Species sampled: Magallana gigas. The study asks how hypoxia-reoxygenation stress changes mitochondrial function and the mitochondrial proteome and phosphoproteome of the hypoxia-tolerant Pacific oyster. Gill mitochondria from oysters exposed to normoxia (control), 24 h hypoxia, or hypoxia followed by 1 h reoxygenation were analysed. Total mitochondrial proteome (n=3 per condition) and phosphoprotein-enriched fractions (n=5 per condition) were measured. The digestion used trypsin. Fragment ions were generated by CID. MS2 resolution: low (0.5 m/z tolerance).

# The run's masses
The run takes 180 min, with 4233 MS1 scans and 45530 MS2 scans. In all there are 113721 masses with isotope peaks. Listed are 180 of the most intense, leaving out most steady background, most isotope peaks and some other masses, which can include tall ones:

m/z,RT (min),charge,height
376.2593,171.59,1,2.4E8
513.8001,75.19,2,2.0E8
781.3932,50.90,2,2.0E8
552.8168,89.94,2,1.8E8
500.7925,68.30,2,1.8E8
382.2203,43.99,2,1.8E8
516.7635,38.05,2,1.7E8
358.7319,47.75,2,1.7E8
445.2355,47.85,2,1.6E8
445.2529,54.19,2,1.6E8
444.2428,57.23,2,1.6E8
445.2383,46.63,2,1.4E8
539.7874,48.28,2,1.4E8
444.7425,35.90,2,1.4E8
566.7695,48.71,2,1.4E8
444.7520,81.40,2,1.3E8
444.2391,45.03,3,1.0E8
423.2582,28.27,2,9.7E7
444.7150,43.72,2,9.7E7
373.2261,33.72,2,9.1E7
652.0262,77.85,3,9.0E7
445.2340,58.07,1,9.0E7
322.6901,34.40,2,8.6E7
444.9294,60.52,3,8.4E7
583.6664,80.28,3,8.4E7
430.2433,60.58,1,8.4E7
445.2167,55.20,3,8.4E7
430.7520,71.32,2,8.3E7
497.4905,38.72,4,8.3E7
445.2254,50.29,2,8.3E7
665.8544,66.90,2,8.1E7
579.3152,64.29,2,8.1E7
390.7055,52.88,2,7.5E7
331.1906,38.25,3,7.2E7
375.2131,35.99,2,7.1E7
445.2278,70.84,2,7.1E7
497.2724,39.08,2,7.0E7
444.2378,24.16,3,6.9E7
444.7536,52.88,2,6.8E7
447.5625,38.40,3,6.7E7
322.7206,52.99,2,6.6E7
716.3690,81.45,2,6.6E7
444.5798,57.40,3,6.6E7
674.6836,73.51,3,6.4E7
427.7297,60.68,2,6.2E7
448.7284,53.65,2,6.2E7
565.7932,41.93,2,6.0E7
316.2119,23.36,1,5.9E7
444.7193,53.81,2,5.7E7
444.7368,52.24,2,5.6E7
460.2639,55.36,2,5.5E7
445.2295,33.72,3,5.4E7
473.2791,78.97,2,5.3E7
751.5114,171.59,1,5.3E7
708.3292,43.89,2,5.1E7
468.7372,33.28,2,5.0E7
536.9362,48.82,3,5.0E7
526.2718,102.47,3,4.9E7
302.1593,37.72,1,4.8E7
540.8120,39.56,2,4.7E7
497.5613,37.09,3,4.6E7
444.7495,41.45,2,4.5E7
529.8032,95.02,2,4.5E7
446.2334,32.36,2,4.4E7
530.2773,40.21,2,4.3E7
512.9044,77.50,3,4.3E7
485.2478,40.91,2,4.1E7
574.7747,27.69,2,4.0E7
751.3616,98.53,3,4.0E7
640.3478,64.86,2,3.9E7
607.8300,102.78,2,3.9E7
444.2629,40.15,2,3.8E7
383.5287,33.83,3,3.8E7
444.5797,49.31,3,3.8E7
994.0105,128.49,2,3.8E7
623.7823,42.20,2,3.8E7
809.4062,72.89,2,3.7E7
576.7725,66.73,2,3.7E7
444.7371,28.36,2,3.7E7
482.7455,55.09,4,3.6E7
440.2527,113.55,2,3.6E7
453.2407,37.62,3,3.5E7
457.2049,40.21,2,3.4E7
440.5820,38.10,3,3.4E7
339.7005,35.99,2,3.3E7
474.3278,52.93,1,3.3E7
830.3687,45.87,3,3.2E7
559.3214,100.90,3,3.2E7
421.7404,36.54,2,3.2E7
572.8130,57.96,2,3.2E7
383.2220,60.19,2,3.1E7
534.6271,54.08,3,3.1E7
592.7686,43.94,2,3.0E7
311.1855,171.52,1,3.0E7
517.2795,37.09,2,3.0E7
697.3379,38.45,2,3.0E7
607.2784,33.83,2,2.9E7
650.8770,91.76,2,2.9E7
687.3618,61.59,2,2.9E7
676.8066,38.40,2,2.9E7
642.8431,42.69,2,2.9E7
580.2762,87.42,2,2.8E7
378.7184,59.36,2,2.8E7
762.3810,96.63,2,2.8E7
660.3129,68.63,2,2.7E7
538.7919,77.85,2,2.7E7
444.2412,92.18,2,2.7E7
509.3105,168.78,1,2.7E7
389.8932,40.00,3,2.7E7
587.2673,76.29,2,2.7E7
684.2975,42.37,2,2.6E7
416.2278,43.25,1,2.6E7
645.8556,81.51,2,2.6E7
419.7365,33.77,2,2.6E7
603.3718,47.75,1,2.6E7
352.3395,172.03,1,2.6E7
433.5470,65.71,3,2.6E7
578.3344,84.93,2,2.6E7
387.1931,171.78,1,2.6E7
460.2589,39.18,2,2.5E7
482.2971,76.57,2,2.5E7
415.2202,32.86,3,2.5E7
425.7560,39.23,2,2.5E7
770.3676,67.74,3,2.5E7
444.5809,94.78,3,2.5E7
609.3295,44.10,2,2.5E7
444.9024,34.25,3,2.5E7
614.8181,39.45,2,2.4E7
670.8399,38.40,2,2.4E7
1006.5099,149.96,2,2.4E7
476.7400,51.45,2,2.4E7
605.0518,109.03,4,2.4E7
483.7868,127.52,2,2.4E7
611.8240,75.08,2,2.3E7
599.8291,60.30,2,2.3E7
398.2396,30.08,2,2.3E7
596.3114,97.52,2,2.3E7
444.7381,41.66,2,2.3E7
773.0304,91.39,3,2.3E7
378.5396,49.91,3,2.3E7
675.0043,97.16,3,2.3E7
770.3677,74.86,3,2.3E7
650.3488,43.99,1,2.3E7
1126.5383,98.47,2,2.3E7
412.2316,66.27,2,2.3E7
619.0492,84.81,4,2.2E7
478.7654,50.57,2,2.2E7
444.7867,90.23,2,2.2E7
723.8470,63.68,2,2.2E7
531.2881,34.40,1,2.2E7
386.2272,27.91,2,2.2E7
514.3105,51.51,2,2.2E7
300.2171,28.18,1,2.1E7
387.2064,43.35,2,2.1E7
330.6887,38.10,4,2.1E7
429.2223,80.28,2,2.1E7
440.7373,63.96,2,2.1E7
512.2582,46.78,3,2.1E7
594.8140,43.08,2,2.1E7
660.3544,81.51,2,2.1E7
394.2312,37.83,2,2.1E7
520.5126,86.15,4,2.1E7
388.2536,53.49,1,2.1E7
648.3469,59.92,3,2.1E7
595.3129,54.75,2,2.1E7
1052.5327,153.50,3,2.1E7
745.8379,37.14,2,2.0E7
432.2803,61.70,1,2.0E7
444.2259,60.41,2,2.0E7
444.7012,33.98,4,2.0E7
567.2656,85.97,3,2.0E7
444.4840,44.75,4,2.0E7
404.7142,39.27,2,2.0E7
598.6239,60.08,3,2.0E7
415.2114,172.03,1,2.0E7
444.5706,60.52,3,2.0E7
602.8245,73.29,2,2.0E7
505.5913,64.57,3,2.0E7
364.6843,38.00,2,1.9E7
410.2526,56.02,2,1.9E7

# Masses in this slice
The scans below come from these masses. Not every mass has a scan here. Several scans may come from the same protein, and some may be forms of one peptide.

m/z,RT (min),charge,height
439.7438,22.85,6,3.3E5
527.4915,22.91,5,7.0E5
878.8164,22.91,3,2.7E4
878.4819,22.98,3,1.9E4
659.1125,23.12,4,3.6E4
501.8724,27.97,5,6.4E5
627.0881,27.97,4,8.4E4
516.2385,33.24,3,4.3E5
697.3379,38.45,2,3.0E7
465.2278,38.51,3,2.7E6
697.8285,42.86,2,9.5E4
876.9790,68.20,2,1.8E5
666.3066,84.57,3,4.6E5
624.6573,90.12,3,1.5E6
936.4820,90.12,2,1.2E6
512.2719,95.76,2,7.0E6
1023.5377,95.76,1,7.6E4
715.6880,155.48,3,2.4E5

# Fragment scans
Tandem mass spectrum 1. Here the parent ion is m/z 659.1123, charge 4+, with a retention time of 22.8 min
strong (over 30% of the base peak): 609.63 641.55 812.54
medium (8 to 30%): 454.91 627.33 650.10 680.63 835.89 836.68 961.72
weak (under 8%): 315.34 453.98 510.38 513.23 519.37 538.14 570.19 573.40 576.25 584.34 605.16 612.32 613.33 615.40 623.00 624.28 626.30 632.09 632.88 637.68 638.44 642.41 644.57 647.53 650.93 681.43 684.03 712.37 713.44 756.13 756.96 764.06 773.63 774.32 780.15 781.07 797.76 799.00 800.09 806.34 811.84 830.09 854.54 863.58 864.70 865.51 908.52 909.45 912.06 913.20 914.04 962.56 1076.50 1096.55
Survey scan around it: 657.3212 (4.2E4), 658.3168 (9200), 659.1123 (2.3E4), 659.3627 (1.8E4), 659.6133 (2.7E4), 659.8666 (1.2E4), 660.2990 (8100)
Putative peptide: KAPASEKPPPAAEPPKEPAKPAEAPK, confident, 99%
From: a variant or close relative of Dihydrolipoyllysine-residue succinyltransferase component of 2-oxoglutarate dehydrogenase complex, mitochondrial (A0A8W8I7C5, Magallana gigas)
Labelled peaks: y9²⁺ at 454.91; y6 at 612.32; y6 13C at 613.33; y19³⁺ at 641.55; y13²⁺ at 680.63; b7 at 712.37; b7 13C at 713.44; y24³⁺ at 812.54; y25³⁺ at 835.89; b17²⁺ at 863.58; y17²⁺ at 864.70; y9 at 908.52; y9 13C at 909.45; y18²⁺ at 913.20; y19²⁺ at 961.72

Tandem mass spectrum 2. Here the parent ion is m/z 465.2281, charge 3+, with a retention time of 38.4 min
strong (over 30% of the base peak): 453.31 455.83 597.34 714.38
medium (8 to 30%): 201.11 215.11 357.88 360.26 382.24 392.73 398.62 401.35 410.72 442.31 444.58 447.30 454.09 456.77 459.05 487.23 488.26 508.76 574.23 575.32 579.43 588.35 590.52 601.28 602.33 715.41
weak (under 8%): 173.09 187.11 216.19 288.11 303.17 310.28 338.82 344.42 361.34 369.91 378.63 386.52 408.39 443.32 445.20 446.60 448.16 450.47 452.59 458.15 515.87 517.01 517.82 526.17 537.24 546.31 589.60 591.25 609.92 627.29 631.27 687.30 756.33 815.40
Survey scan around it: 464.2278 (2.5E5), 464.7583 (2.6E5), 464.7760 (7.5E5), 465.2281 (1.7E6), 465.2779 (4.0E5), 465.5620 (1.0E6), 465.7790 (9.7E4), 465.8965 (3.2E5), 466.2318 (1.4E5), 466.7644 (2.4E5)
Putative peptide: VTPFEGSTSQGGAR, confident, 99%
From: Dihydrolipoyllysine-residue succinyltransferase component of 2-oxoglutarate dehydrogenase complex, mitochondrial (A0A8W8I7C5, Magallana gigas)
Labelled peaks: a2 at 173.09; b2 at 201.11; y3 at 303.17; y7²⁺ at 338.82; y4 at 360.26; y4 13C at 361.34; y8²⁺ at 382.24; b8-H2O²⁺ at 401.35; b4 at 445.20; y5 at 488.26; b10-H2O²⁺ at 508.76; b10²⁺ at 517.82; b5 at 574.23; y6 at 575.32; y12-H2O²⁺ at 588.35; y12²⁺ at 597.34; b13-H2O²⁺ at 601.28; b6 at 631.27

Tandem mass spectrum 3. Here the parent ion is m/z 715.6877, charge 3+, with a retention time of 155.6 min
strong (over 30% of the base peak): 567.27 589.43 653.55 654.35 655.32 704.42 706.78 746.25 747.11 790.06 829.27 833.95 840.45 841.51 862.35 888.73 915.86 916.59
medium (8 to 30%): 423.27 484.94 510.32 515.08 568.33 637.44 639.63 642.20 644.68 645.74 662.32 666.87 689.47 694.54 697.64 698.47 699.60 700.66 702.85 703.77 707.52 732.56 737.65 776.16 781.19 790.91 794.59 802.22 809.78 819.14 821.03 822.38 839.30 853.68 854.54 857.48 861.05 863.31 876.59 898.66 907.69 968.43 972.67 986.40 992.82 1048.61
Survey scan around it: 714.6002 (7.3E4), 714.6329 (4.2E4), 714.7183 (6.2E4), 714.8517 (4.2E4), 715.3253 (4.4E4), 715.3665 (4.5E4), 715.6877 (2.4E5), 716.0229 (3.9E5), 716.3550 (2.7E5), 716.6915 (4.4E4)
Putative peptide: SNLPLHSLWEQWSGSFTR, confident, 99%
From: DUF1772 domain-containing protein (CGI_10017605, K1QVT3, Magallana gigas)
Labelled peaks: y3 at 423.27; y4 at 510.32; y5 at 567.27; y5 13C at 568.33; b10²⁺ at 589.43; y10²⁺ at 642.20; b11²⁺ at 653.55; y6 at 654.35; y6 13C at 655.32; b6 at 662.32; b12²⁺ at 746.25; b13²⁺ at 790.06; y7-H2O at 822.38; y7 at 840.45; y7 13C at 841.51; b15²⁺ or b8 at 862.35; y15²⁺ at 915.86; y8 at 968.43; y16²⁺ at 972.67; b9 at 1048.61

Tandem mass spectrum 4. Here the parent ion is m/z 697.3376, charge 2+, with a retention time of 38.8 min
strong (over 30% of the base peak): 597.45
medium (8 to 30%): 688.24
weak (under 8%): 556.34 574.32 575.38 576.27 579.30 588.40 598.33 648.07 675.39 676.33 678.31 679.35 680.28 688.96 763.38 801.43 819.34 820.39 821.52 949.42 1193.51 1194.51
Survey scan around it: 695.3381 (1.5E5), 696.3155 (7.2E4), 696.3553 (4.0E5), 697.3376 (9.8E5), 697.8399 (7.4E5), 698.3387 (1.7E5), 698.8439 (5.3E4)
Same neutral mass as scan 2, in a different charge state and at about the same time. Shared peaks include scan 2's b5, y6 and y12²⁺.
Putative peptide: VTPFEGSTSQGGAR, confident, 99%
From: Dihydrolipoyllysine-residue succinyltransferase component of 2-oxoglutarate dehydrogenase complex, mitochondrial (A0A8W8I7C5, Magallana gigas)
Labelled peaks: b5 at 574.32; y6 at 575.38; y6 13C at 576.27; y12-H2O²⁺ at 588.40; y12²⁺ at 597.45; y13²⁺ at 648.07; y7 at 676.33; precursor-H2O²⁺ at 688.24; b8 at 819.34; y9 at 820.39; y9 13C at 821.52; y10 at 949.42; y12 at 1193.51; y12 13C at 1194.51

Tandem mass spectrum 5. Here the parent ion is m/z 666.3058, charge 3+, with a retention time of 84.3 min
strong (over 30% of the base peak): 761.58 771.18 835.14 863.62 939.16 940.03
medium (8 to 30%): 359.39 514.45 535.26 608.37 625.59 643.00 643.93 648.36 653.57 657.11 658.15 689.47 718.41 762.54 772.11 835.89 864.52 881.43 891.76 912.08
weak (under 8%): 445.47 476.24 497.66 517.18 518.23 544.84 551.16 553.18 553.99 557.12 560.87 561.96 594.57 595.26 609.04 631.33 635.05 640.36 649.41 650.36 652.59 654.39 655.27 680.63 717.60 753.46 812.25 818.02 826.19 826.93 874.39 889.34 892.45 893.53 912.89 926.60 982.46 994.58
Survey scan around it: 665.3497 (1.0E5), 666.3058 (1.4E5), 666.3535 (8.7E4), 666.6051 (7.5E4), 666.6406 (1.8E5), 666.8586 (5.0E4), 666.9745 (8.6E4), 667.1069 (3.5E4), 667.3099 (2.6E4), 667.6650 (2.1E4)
Putative peptide: C(pam)PGFSESISEGDVRWEK, fairly confident, 90%
From: Dihydrolipoyllysine-residue succinyltransferase component of 2-oxoglutarate dehydrogenase complex, mitochondrial (A0A8W8I7C5, Magallana gigas)
Labelled peaks: y5²⁺ at 359.39; b4 at 476.24; a5 at 535.26; y16³⁺ at 608.37; y11²⁺ at 653.57; y13²⁺ at 761.58; y14²⁺ at 835.14; y15²⁺ at 863.62; y7 at 889.34; b8 at 892.45; y16²⁺ at 912.08

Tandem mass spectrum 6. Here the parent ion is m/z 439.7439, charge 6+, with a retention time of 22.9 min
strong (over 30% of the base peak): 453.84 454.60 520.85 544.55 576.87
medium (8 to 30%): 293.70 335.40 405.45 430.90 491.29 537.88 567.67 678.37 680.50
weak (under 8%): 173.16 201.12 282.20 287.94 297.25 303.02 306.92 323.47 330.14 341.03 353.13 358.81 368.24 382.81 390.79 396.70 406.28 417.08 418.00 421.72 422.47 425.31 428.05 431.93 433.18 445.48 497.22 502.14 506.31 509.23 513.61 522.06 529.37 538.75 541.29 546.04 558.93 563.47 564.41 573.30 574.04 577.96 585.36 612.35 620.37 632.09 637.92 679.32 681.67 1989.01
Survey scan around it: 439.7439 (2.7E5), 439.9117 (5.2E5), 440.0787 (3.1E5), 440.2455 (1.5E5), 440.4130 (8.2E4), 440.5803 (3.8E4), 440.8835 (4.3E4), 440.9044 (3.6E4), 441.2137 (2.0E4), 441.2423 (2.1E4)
Putative peptide: KAPASEKPPPAAEPPKEPAKPAEAPK, fairly confident, 90%
From: a variant or close relative of Dihydrolipoyllysine-residue succinyltransferase component of 2-oxoglutarate dehydrogenase complex, mitochondrial (A0A8W8I7C5, Magallana gigas)
Labelled peaks: y6²⁺ at 306.92; b10³⁺ at 335.40; b4 at 368.24; b8²⁺ at 405.45; b9²⁺ at 453.84; y14-H2O³⁺ or y14-NH3³⁺ at 491.29; y15³⁺ at 520.85; b11²⁺ at 537.88; y16³⁺ at 544.55; b12²⁺ at 573.30; y17³⁺ at 576.87; y6 at 612.35; y13²⁺ at 680.50

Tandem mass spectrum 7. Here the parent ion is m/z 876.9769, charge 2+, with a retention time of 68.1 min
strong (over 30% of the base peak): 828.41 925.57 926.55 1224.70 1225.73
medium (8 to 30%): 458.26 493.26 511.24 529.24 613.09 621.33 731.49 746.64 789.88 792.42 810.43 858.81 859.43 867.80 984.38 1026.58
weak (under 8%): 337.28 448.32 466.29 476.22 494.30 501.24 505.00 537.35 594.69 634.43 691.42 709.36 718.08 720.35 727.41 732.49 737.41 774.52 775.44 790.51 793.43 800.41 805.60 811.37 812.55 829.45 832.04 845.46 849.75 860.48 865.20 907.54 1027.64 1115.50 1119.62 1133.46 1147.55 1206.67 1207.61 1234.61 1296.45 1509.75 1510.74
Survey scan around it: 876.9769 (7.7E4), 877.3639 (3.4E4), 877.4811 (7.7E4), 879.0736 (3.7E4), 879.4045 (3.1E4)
Putative peptide: SSSGPIPTTPPPPPPVPK, confident, 99%
From: Dihydrolipoyllysine-residue succinyltransferase component of 2-oxoglutarate dehydrogenase complex, mitochondrial (A0A8W8I7C5, Magallana gigas)
Labelled peaks: a6 at 501.24; b6-H2O at 511.24; b6 at 529.24; y5 at 537.35; y12²⁺ at 613.09; y6 at 634.43; b8-H2O at 709.36; y14²⁺ at 718.08; b8 at 727.41; y7 at 731.49; y7 13C at 732.49; y15²⁺ at 746.64; y16²⁺ at 789.88; a9 at 800.41; b9-H2O at 810.43; b9-H2O 13C at 811.37; b9 or y8 at 828.41; precursor-H2O²⁺ at 867.80; y9 at 925.57; y9 13C at 926.55; y10 at 1026.58; y10 13C at 1027.64; b12 at 1119.62; y12-H2O at 1206.67; y12-NH3 at 1207.61; y12 at 1224.70; y12 13C at 1225.73; b16 at 1509.75; b16 13C at 1510.74

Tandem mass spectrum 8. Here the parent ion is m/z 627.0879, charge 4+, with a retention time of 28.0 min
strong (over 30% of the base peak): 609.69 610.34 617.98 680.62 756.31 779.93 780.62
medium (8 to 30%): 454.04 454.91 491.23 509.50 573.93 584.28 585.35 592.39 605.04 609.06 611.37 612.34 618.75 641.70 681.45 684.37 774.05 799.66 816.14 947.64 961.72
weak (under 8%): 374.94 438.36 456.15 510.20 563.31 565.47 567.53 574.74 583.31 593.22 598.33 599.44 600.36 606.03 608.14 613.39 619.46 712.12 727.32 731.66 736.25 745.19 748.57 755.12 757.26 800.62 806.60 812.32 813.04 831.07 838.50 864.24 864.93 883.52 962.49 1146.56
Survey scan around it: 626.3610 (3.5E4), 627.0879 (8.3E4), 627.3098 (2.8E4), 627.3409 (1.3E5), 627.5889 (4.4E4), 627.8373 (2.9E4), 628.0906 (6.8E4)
Relative to scan 6, the neutral mass is about 128.10 Da lighter. The peaks in common include that scan's y6 and y13²⁺. Shifted by that mass, divided by the ion's charge: that scan's b12²⁺ to 509.50 (b11²⁺ here).
Putative peptide: APASEKPPPAAEPPKEPAKPAEAPK, confident, 99%
From: a variant or close relative of Dihydrolipoyllysine-residue succinyltransferase component of 2-oxoglutarate dehydrogenase complex, mitochondrial (A0A8W8I7C5, Magallana gigas)
Labelled peaks: y13³⁺ at 454.04; y9²⁺ at 454.91; b11²⁺ at 509.50; b12²⁺ at 573.93; b6 at 584.28; y18³⁺ at 609.06; y6 at 612.34; y6 13C at 613.39; y19³⁺ at 641.70; y13²⁺ at 680.62; y20³⁺ at 684.37; y14²⁺ at 745.19; y22³⁺ at 756.31; y23³⁺ at 779.93; y15²⁺ at 780.62; b16²⁺ at 799.66; y16²⁺ at 816.14; b18²⁺ at 883.52; b19²⁺ at 947.64; y19²⁺ at 961.72; b12 at 1146.56

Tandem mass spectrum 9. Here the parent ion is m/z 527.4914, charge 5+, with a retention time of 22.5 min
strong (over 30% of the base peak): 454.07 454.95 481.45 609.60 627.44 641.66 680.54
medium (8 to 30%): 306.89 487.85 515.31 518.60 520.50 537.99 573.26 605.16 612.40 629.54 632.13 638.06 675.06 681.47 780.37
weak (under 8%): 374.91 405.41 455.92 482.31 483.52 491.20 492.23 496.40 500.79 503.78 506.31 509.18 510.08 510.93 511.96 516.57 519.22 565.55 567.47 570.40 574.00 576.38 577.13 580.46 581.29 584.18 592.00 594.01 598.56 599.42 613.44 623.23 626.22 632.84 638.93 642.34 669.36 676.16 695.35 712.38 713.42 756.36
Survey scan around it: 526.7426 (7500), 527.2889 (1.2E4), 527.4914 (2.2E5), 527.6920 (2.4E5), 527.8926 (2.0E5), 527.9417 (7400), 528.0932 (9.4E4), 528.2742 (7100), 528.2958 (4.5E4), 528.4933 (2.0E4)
Same neutral mass as scan 1, in a different charge state and at about the same time. Recurring here: scan 1's b7, y6, y13²⁺ and y19³⁺.
Putative peptide: KAPASEKPPPAAEPPKEPAKPAEAPK, confident, 99%
From: a variant or close relative of Dihydrolipoyllysine-residue succinyltransferase component of 2-oxoglutarate dehydrogenase complex, mitochondrial (A0A8W8I7C5, Magallana gigas)
Labelled peaks: y6²⁺ at 306.89; y13³⁺ or b9²⁺ at 454.07; y5 at 515.31; b11²⁺ at 537.99; b12²⁺ at 573.26; b6 at 584.18; y6 at 612.40; y6 13C at 613.44; b19³⁺ or y12²⁺ at 632.13; b13²⁺ at 638.06; y19³⁺ at 641.66; b20³⁺ at 675.06; y13²⁺ at 680.54; b7 at 712.38; b7 13C at 713.42; y15²⁺ at 780.37

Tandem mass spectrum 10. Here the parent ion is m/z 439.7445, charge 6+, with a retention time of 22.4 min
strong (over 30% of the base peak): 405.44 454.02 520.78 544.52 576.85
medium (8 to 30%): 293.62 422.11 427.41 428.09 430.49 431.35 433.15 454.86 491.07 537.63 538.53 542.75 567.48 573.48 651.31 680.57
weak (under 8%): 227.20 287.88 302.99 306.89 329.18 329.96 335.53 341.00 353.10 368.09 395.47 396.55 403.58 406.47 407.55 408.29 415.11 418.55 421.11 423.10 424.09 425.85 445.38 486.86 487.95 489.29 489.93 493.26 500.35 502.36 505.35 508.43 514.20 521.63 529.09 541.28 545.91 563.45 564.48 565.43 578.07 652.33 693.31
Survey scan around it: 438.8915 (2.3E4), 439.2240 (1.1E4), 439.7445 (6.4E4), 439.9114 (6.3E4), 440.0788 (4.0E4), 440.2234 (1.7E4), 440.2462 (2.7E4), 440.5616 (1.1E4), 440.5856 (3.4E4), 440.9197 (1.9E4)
The same precursor as scan 6. The peaks in common include scan 6's b8²⁺, b12²⁺, y13²⁺, y15³⁺, y16³⁺ and y17³⁺.
Putative peptide: KAPASEKPPPAAEPPKEPAKPAEAPK, fairly confident, 90%
From: a variant or close relative of Dihydrolipoyllysine-residue succinyltransferase component of 2-oxoglutarate dehydrogenase complex, mitochondrial (A0A8W8I7C5, Magallana gigas)
Labelled peaks: b8²⁺ at 405.44; b9²⁺ or y13³⁺ at 454.02; y15³⁺ at 520.78; y16³⁺ at 544.52; b12²⁺ at 573.48; y17³⁺ at 576.85; y13²⁺ at 680.57

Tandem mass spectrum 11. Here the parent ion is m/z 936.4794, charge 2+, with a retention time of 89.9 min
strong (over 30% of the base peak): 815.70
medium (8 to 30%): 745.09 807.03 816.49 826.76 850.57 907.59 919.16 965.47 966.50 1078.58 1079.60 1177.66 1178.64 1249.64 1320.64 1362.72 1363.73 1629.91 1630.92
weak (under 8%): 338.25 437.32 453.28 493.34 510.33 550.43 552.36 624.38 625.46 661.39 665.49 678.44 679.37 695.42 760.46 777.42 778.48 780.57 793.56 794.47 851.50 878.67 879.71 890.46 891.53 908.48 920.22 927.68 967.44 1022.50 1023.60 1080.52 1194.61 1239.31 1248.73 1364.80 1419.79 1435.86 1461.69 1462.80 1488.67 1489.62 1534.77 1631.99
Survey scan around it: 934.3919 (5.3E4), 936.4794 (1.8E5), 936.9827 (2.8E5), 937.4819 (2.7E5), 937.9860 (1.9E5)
Putative peptide: NQPAVNAVIDGNEIVYR, confident, 99%
From: Dihydrolipoyllysine-residue succinyltransferase component of 2-oxoglutarate dehydrogenase complex, mitochondrial (A0A8W8I7C5, Magallana gigas)
Labelled peaks: y2 at 338.25; y3 at 437.32; b5-NH3 at 493.34; b5 at 510.33; y4 at 550.43; b6 at 624.38; y5-H2O at 661.39; b7-NH3 at 678.44; y5 at 679.37; b7 at 695.42; b8-NH3 at 777.42; b8-NH3 13C at 778.48; y6 at 793.56; b8 at 794.47; y15²⁺ at 815.70; y7 at 850.57; y7 13C at 851.50; b9-NH3 at 890.46; b9-NH3 13C at 891.53; b9 at 907.59; b9 13C at 908.48; precursor-H2O²⁺ at 927.68; y8 at 965.47; y8 13C at 966.50; b10 at 1022.50; b10 13C at 1023.60; y9 at 1078.58; b11 at 1079.60; b11 13C at 1080.52; y10 at 1177.66; y10 13C at 1178.64; y11 at 1248.73; y12 at 1362.72; y12 13C at 1363.73; b14 at 1435.86; b15 at 1534.77; y15 at 1629.91; y15 13C at 1630.92

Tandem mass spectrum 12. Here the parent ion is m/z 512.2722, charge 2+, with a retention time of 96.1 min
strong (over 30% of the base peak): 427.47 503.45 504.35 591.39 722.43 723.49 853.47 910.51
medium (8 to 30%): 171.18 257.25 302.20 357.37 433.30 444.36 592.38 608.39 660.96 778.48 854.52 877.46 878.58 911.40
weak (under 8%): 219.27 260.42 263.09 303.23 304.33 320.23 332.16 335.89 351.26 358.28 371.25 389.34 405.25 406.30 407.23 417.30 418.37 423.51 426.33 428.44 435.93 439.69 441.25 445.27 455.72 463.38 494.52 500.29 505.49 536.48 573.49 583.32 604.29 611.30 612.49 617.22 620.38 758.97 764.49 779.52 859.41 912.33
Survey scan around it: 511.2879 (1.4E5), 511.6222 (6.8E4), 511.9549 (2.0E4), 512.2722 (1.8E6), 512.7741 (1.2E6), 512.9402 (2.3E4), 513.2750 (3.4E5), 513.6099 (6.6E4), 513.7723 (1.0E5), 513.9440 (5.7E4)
Putative peptide: LGMMSPFIK, confident, 99%
From: Dihydrolipoyllysine-residue succinyltransferase component of 2-oxoglutarate dehydrogenase complex, mitochondrial (A0A8W8I7C5, Magallana gigas)
Labelled peaks: b2 at 171.18; b3 at 302.20; y3-H2O at 389.34; a4 at 405.25; y3 at 407.23; y7²⁺ at 427.47; b4 at 433.30; y8²⁺ at 455.72; precursor-H2O²⁺ at 503.45; y4 at 504.35; y4 13C at 505.49; y5 at 591.39; y5 13C at 592.38; b6 at 617.22; y6 at 722.43; y6 13C at 723.49; b7 at 764.49; y7 at 853.47; y7 13C at 854.52; b8-H2O at 859.41; b8 at 877.46; y8 at 910.51; y8 13C at 911.40

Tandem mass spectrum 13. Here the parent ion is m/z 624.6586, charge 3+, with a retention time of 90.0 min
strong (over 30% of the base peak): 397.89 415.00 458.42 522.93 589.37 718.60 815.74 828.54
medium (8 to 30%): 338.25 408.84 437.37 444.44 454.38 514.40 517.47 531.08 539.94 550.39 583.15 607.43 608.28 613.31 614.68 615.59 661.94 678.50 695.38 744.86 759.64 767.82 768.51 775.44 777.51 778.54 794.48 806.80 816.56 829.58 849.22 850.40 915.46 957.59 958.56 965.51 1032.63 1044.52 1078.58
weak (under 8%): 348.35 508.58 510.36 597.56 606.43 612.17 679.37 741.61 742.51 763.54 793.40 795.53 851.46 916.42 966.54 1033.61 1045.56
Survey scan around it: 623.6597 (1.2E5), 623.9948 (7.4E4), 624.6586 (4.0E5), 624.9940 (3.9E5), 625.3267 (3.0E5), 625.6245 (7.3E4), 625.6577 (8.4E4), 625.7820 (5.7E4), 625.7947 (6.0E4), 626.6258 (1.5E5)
The same neutral mass as scan 11, at another charge and at about the same time. The peaks in common include that scan's y2, y3, y4, y6, y7, y8, y9 and y15²⁺.
Putative peptide: NQPAVNAVIDGNEIVYR, confident, 99%
From: Dihydrolipoyllysine-residue succinyltransferase component of 2-oxoglutarate dehydrogenase complex, mitochondrial (A0A8W8I7C5, Magallana gigas)
Labelled peaks: y2 at 338.25; b8²⁺ at 397.89; y3 at 437.37; b9²⁺ at 454.38; b5 at 510.36; y9²⁺ at 539.94; y4 at 550.39; y10²⁺ at 589.37; b12²⁺ at 597.56; b6-H2O at 606.43; b13²⁺ at 661.94; b7 at 695.38; b14²⁺ at 718.60; y6-H2O at 775.44; y6 at 793.40; b8 at 794.48; b8 13C at 795.53; y15²⁺ at 815.74; y7 at 850.40; y7 13C at 851.46; y8 at 965.51; y8 13C at 966.54; y9 at 1078.58

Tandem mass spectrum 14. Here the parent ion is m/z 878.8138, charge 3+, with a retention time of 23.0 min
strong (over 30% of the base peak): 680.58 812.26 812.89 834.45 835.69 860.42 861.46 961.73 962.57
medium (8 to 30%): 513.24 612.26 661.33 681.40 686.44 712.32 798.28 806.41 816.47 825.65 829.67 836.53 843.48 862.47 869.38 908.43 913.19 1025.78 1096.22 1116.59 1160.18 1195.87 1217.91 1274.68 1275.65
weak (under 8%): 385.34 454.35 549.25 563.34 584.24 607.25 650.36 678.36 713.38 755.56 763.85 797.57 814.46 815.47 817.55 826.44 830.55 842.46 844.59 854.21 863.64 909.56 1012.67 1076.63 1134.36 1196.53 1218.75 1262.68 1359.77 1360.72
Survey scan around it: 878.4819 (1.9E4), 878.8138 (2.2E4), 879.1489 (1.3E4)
Putative peptide: KAPASEKPPPAAEPPKEPAKPAEAPK isolated at M+1, fairly confident, 90%
From: a variant or close relative of Dihydrolipoyllysine-residue succinyltransferase component of 2-oxoglutarate dehydrogenase complex, mitochondrial (A0A8W8I7C5, Magallana gigas)
Labelled peaks: b6 at 584.24; y6 at 612.26; y13²⁺ at 680.58; b14²⁺ at 686.44; b7 at 712.32; b7 13C at 713.38; y24³⁺ at 812.26; y9 at 908.43; y9 13C at 909.56; y18²⁺ at 913.19; y19²⁺ at 961.73; y20²⁺ at 1025.78; b23²⁺ or y23-H2O²⁺ at 1160.18; b24²⁺ at 1195.87; y24²⁺ at 1217.91; y12 at 1262.68; b13 at 1274.68; b13 13C at 1275.65; y13 at 1359.77; y13 13C at 1360.72

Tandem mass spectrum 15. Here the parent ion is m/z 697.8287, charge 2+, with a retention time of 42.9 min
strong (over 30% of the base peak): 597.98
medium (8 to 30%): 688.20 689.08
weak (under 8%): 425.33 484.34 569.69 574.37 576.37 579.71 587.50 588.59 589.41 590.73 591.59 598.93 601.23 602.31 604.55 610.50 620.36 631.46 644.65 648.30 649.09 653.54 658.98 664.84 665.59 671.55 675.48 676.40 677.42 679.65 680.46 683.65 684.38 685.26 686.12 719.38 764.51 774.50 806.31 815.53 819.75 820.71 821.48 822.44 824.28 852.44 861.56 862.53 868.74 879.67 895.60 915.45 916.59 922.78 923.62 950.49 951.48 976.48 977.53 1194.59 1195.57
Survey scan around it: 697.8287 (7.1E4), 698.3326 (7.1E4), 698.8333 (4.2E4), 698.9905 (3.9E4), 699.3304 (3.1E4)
Putative peptide: VTPFEGSTSQ(deam)GGAR, fairly confident, 90%
From: Dihydrolipoyllysine-residue succinyltransferase component of 2-oxoglutarate dehydrogenase complex, mitochondrial (A0A8W8I7C5, Magallana gigas)
Labelled peaks: y12²⁺ at 597.98; y13²⁺ at 648.30; precursor-H2O²⁺ at 689.08; y9 at 821.48; y9 13C at 822.44; y10 at 950.49; y10 13C at 951.48; y12 at 1194.59; y12 13C at 1195.57

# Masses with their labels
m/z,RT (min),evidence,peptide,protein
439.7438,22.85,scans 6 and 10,KAPASEKPPPAAEPPKEPAKPAEAPK,"a variant or close relative of Dihydrolipoyllysine-residue succinyltransferase component of 2-oxoglutarate dehydrogenase complex, mitochondrial (A0A8W8I7C5)"
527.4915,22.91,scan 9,KAPASEKPPPAAEPPKEPAKPAEAPK,"a variant or close relative of Dihydrolipoyllysine-residue succinyltransferase component of 2-oxoglutarate dehydrogenase complex, mitochondrial (A0A8W8I7C5)"
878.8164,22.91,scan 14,KAPASEKPPPAAEPPKEPAKPAEAPK isolated at M+1,"a variant or close relative of Dihydrolipoyllysine-residue succinyltransferase component of 2-oxoglutarate dehydrogenase complex, mitochondrial (A0A8W8I7C5)"
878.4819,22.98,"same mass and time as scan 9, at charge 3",KAPASEKPPPAAEPPKEPAKPAEAPK,"a variant or close relative of Dihydrolipoyllysine-residue succinyltransferase component of 2-oxoglutarate dehydrogenase complex, mitochondrial (A0A8W8I7C5)"
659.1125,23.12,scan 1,KAPASEKPPPAAEPPKEPAKPAEAPK,"a variant or close relative of Dihydrolipoyllysine-residue succinyltransferase component of 2-oxoglutarate dehydrogenase complex, mitochondrial (A0A8W8I7C5)"
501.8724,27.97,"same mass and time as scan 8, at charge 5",APASEKPPPAAEPPKEPAKPAEAPK,"a variant or close relative of Dihydrolipoyllysine-residue succinyltransferase component of 2-oxoglutarate dehydrogenase complex, mitochondrial (A0A8W8I7C5)"
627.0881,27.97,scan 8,APASEKPPPAAEPPKEPAKPAEAPK,"a variant or close relative of Dihydrolipoyllysine-residue succinyltransferase component of 2-oxoglutarate dehydrogenase complex, mitochondrial (A0A8W8I7C5)"
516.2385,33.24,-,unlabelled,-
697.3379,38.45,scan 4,VTPFEGSTSQGGAR,"Dihydrolipoyllysine-residue succinyltransferase component of 2-oxoglutarate dehydrogenase complex, mitochondrial (A0A8W8I7C5)"
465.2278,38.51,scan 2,VTPFEGSTSQGGAR,"Dihydrolipoyllysine-residue succinyltransferase component of 2-oxoglutarate dehydrogenase complex, mitochondrial (A0A8W8I7C5)"
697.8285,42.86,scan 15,VTPFEGSTSQ(deam)GGAR,"Dihydrolipoyllysine-residue succinyltransferase component of 2-oxoglutarate dehydrogenase complex, mitochondrial (A0A8W8I7C5)"
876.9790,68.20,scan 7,SSSGPIPTTPPPPPPVPK,"Dihydrolipoyllysine-residue succinyltransferase component of 2-oxoglutarate dehydrogenase complex, mitochondrial (A0A8W8I7C5)"
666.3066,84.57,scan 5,C(pam)PGFSESISEGDVRWEK,"Dihydrolipoyllysine-residue succinyltransferase component of 2-oxoglutarate dehydrogenase complex, mitochondrial (A0A8W8I7C5)"
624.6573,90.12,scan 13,NQPAVNAVIDGNEIVYR,"Dihydrolipoyllysine-residue succinyltransferase component of 2-oxoglutarate dehydrogenase complex, mitochondrial (A0A8W8I7C5)"
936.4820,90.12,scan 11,NQPAVNAVIDGNEIVYR,"Dihydrolipoyllysine-residue succinyltransferase component of 2-oxoglutarate dehydrogenase complex, mitochondrial (A0A8W8I7C5)"
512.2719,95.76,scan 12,LGMMSPFIK,"Dihydrolipoyllysine-residue succinyltransferase component of 2-oxoglutarate dehydrogenase complex, mitochondrial (A0A8W8I7C5)"
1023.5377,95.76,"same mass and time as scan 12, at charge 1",LGMMSPFIK,"Dihydrolipoyllysine-residue succinyltransferase component of 2-oxoglutarate dehydrogenase complex, mitochondrial (A0A8W8I7C5)"
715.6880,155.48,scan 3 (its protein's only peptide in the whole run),SNLPLHSLWEQWSGSFTR,DUF1772 domain-containing protein (K1QVT3) (rests on one peptide)

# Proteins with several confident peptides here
- Scans 1, 2, 4, 5, 6, 7, 8, 9, 10, 11, 12, 13, 14 and 15: 7 peptides of Dihydrolipoyllysine-residue succinyltransferase component of 2-oxoglutarate dehydrogenase complex, mitochondrial (A0A8W8I7C5, Magallana gigas) or of its close relatives.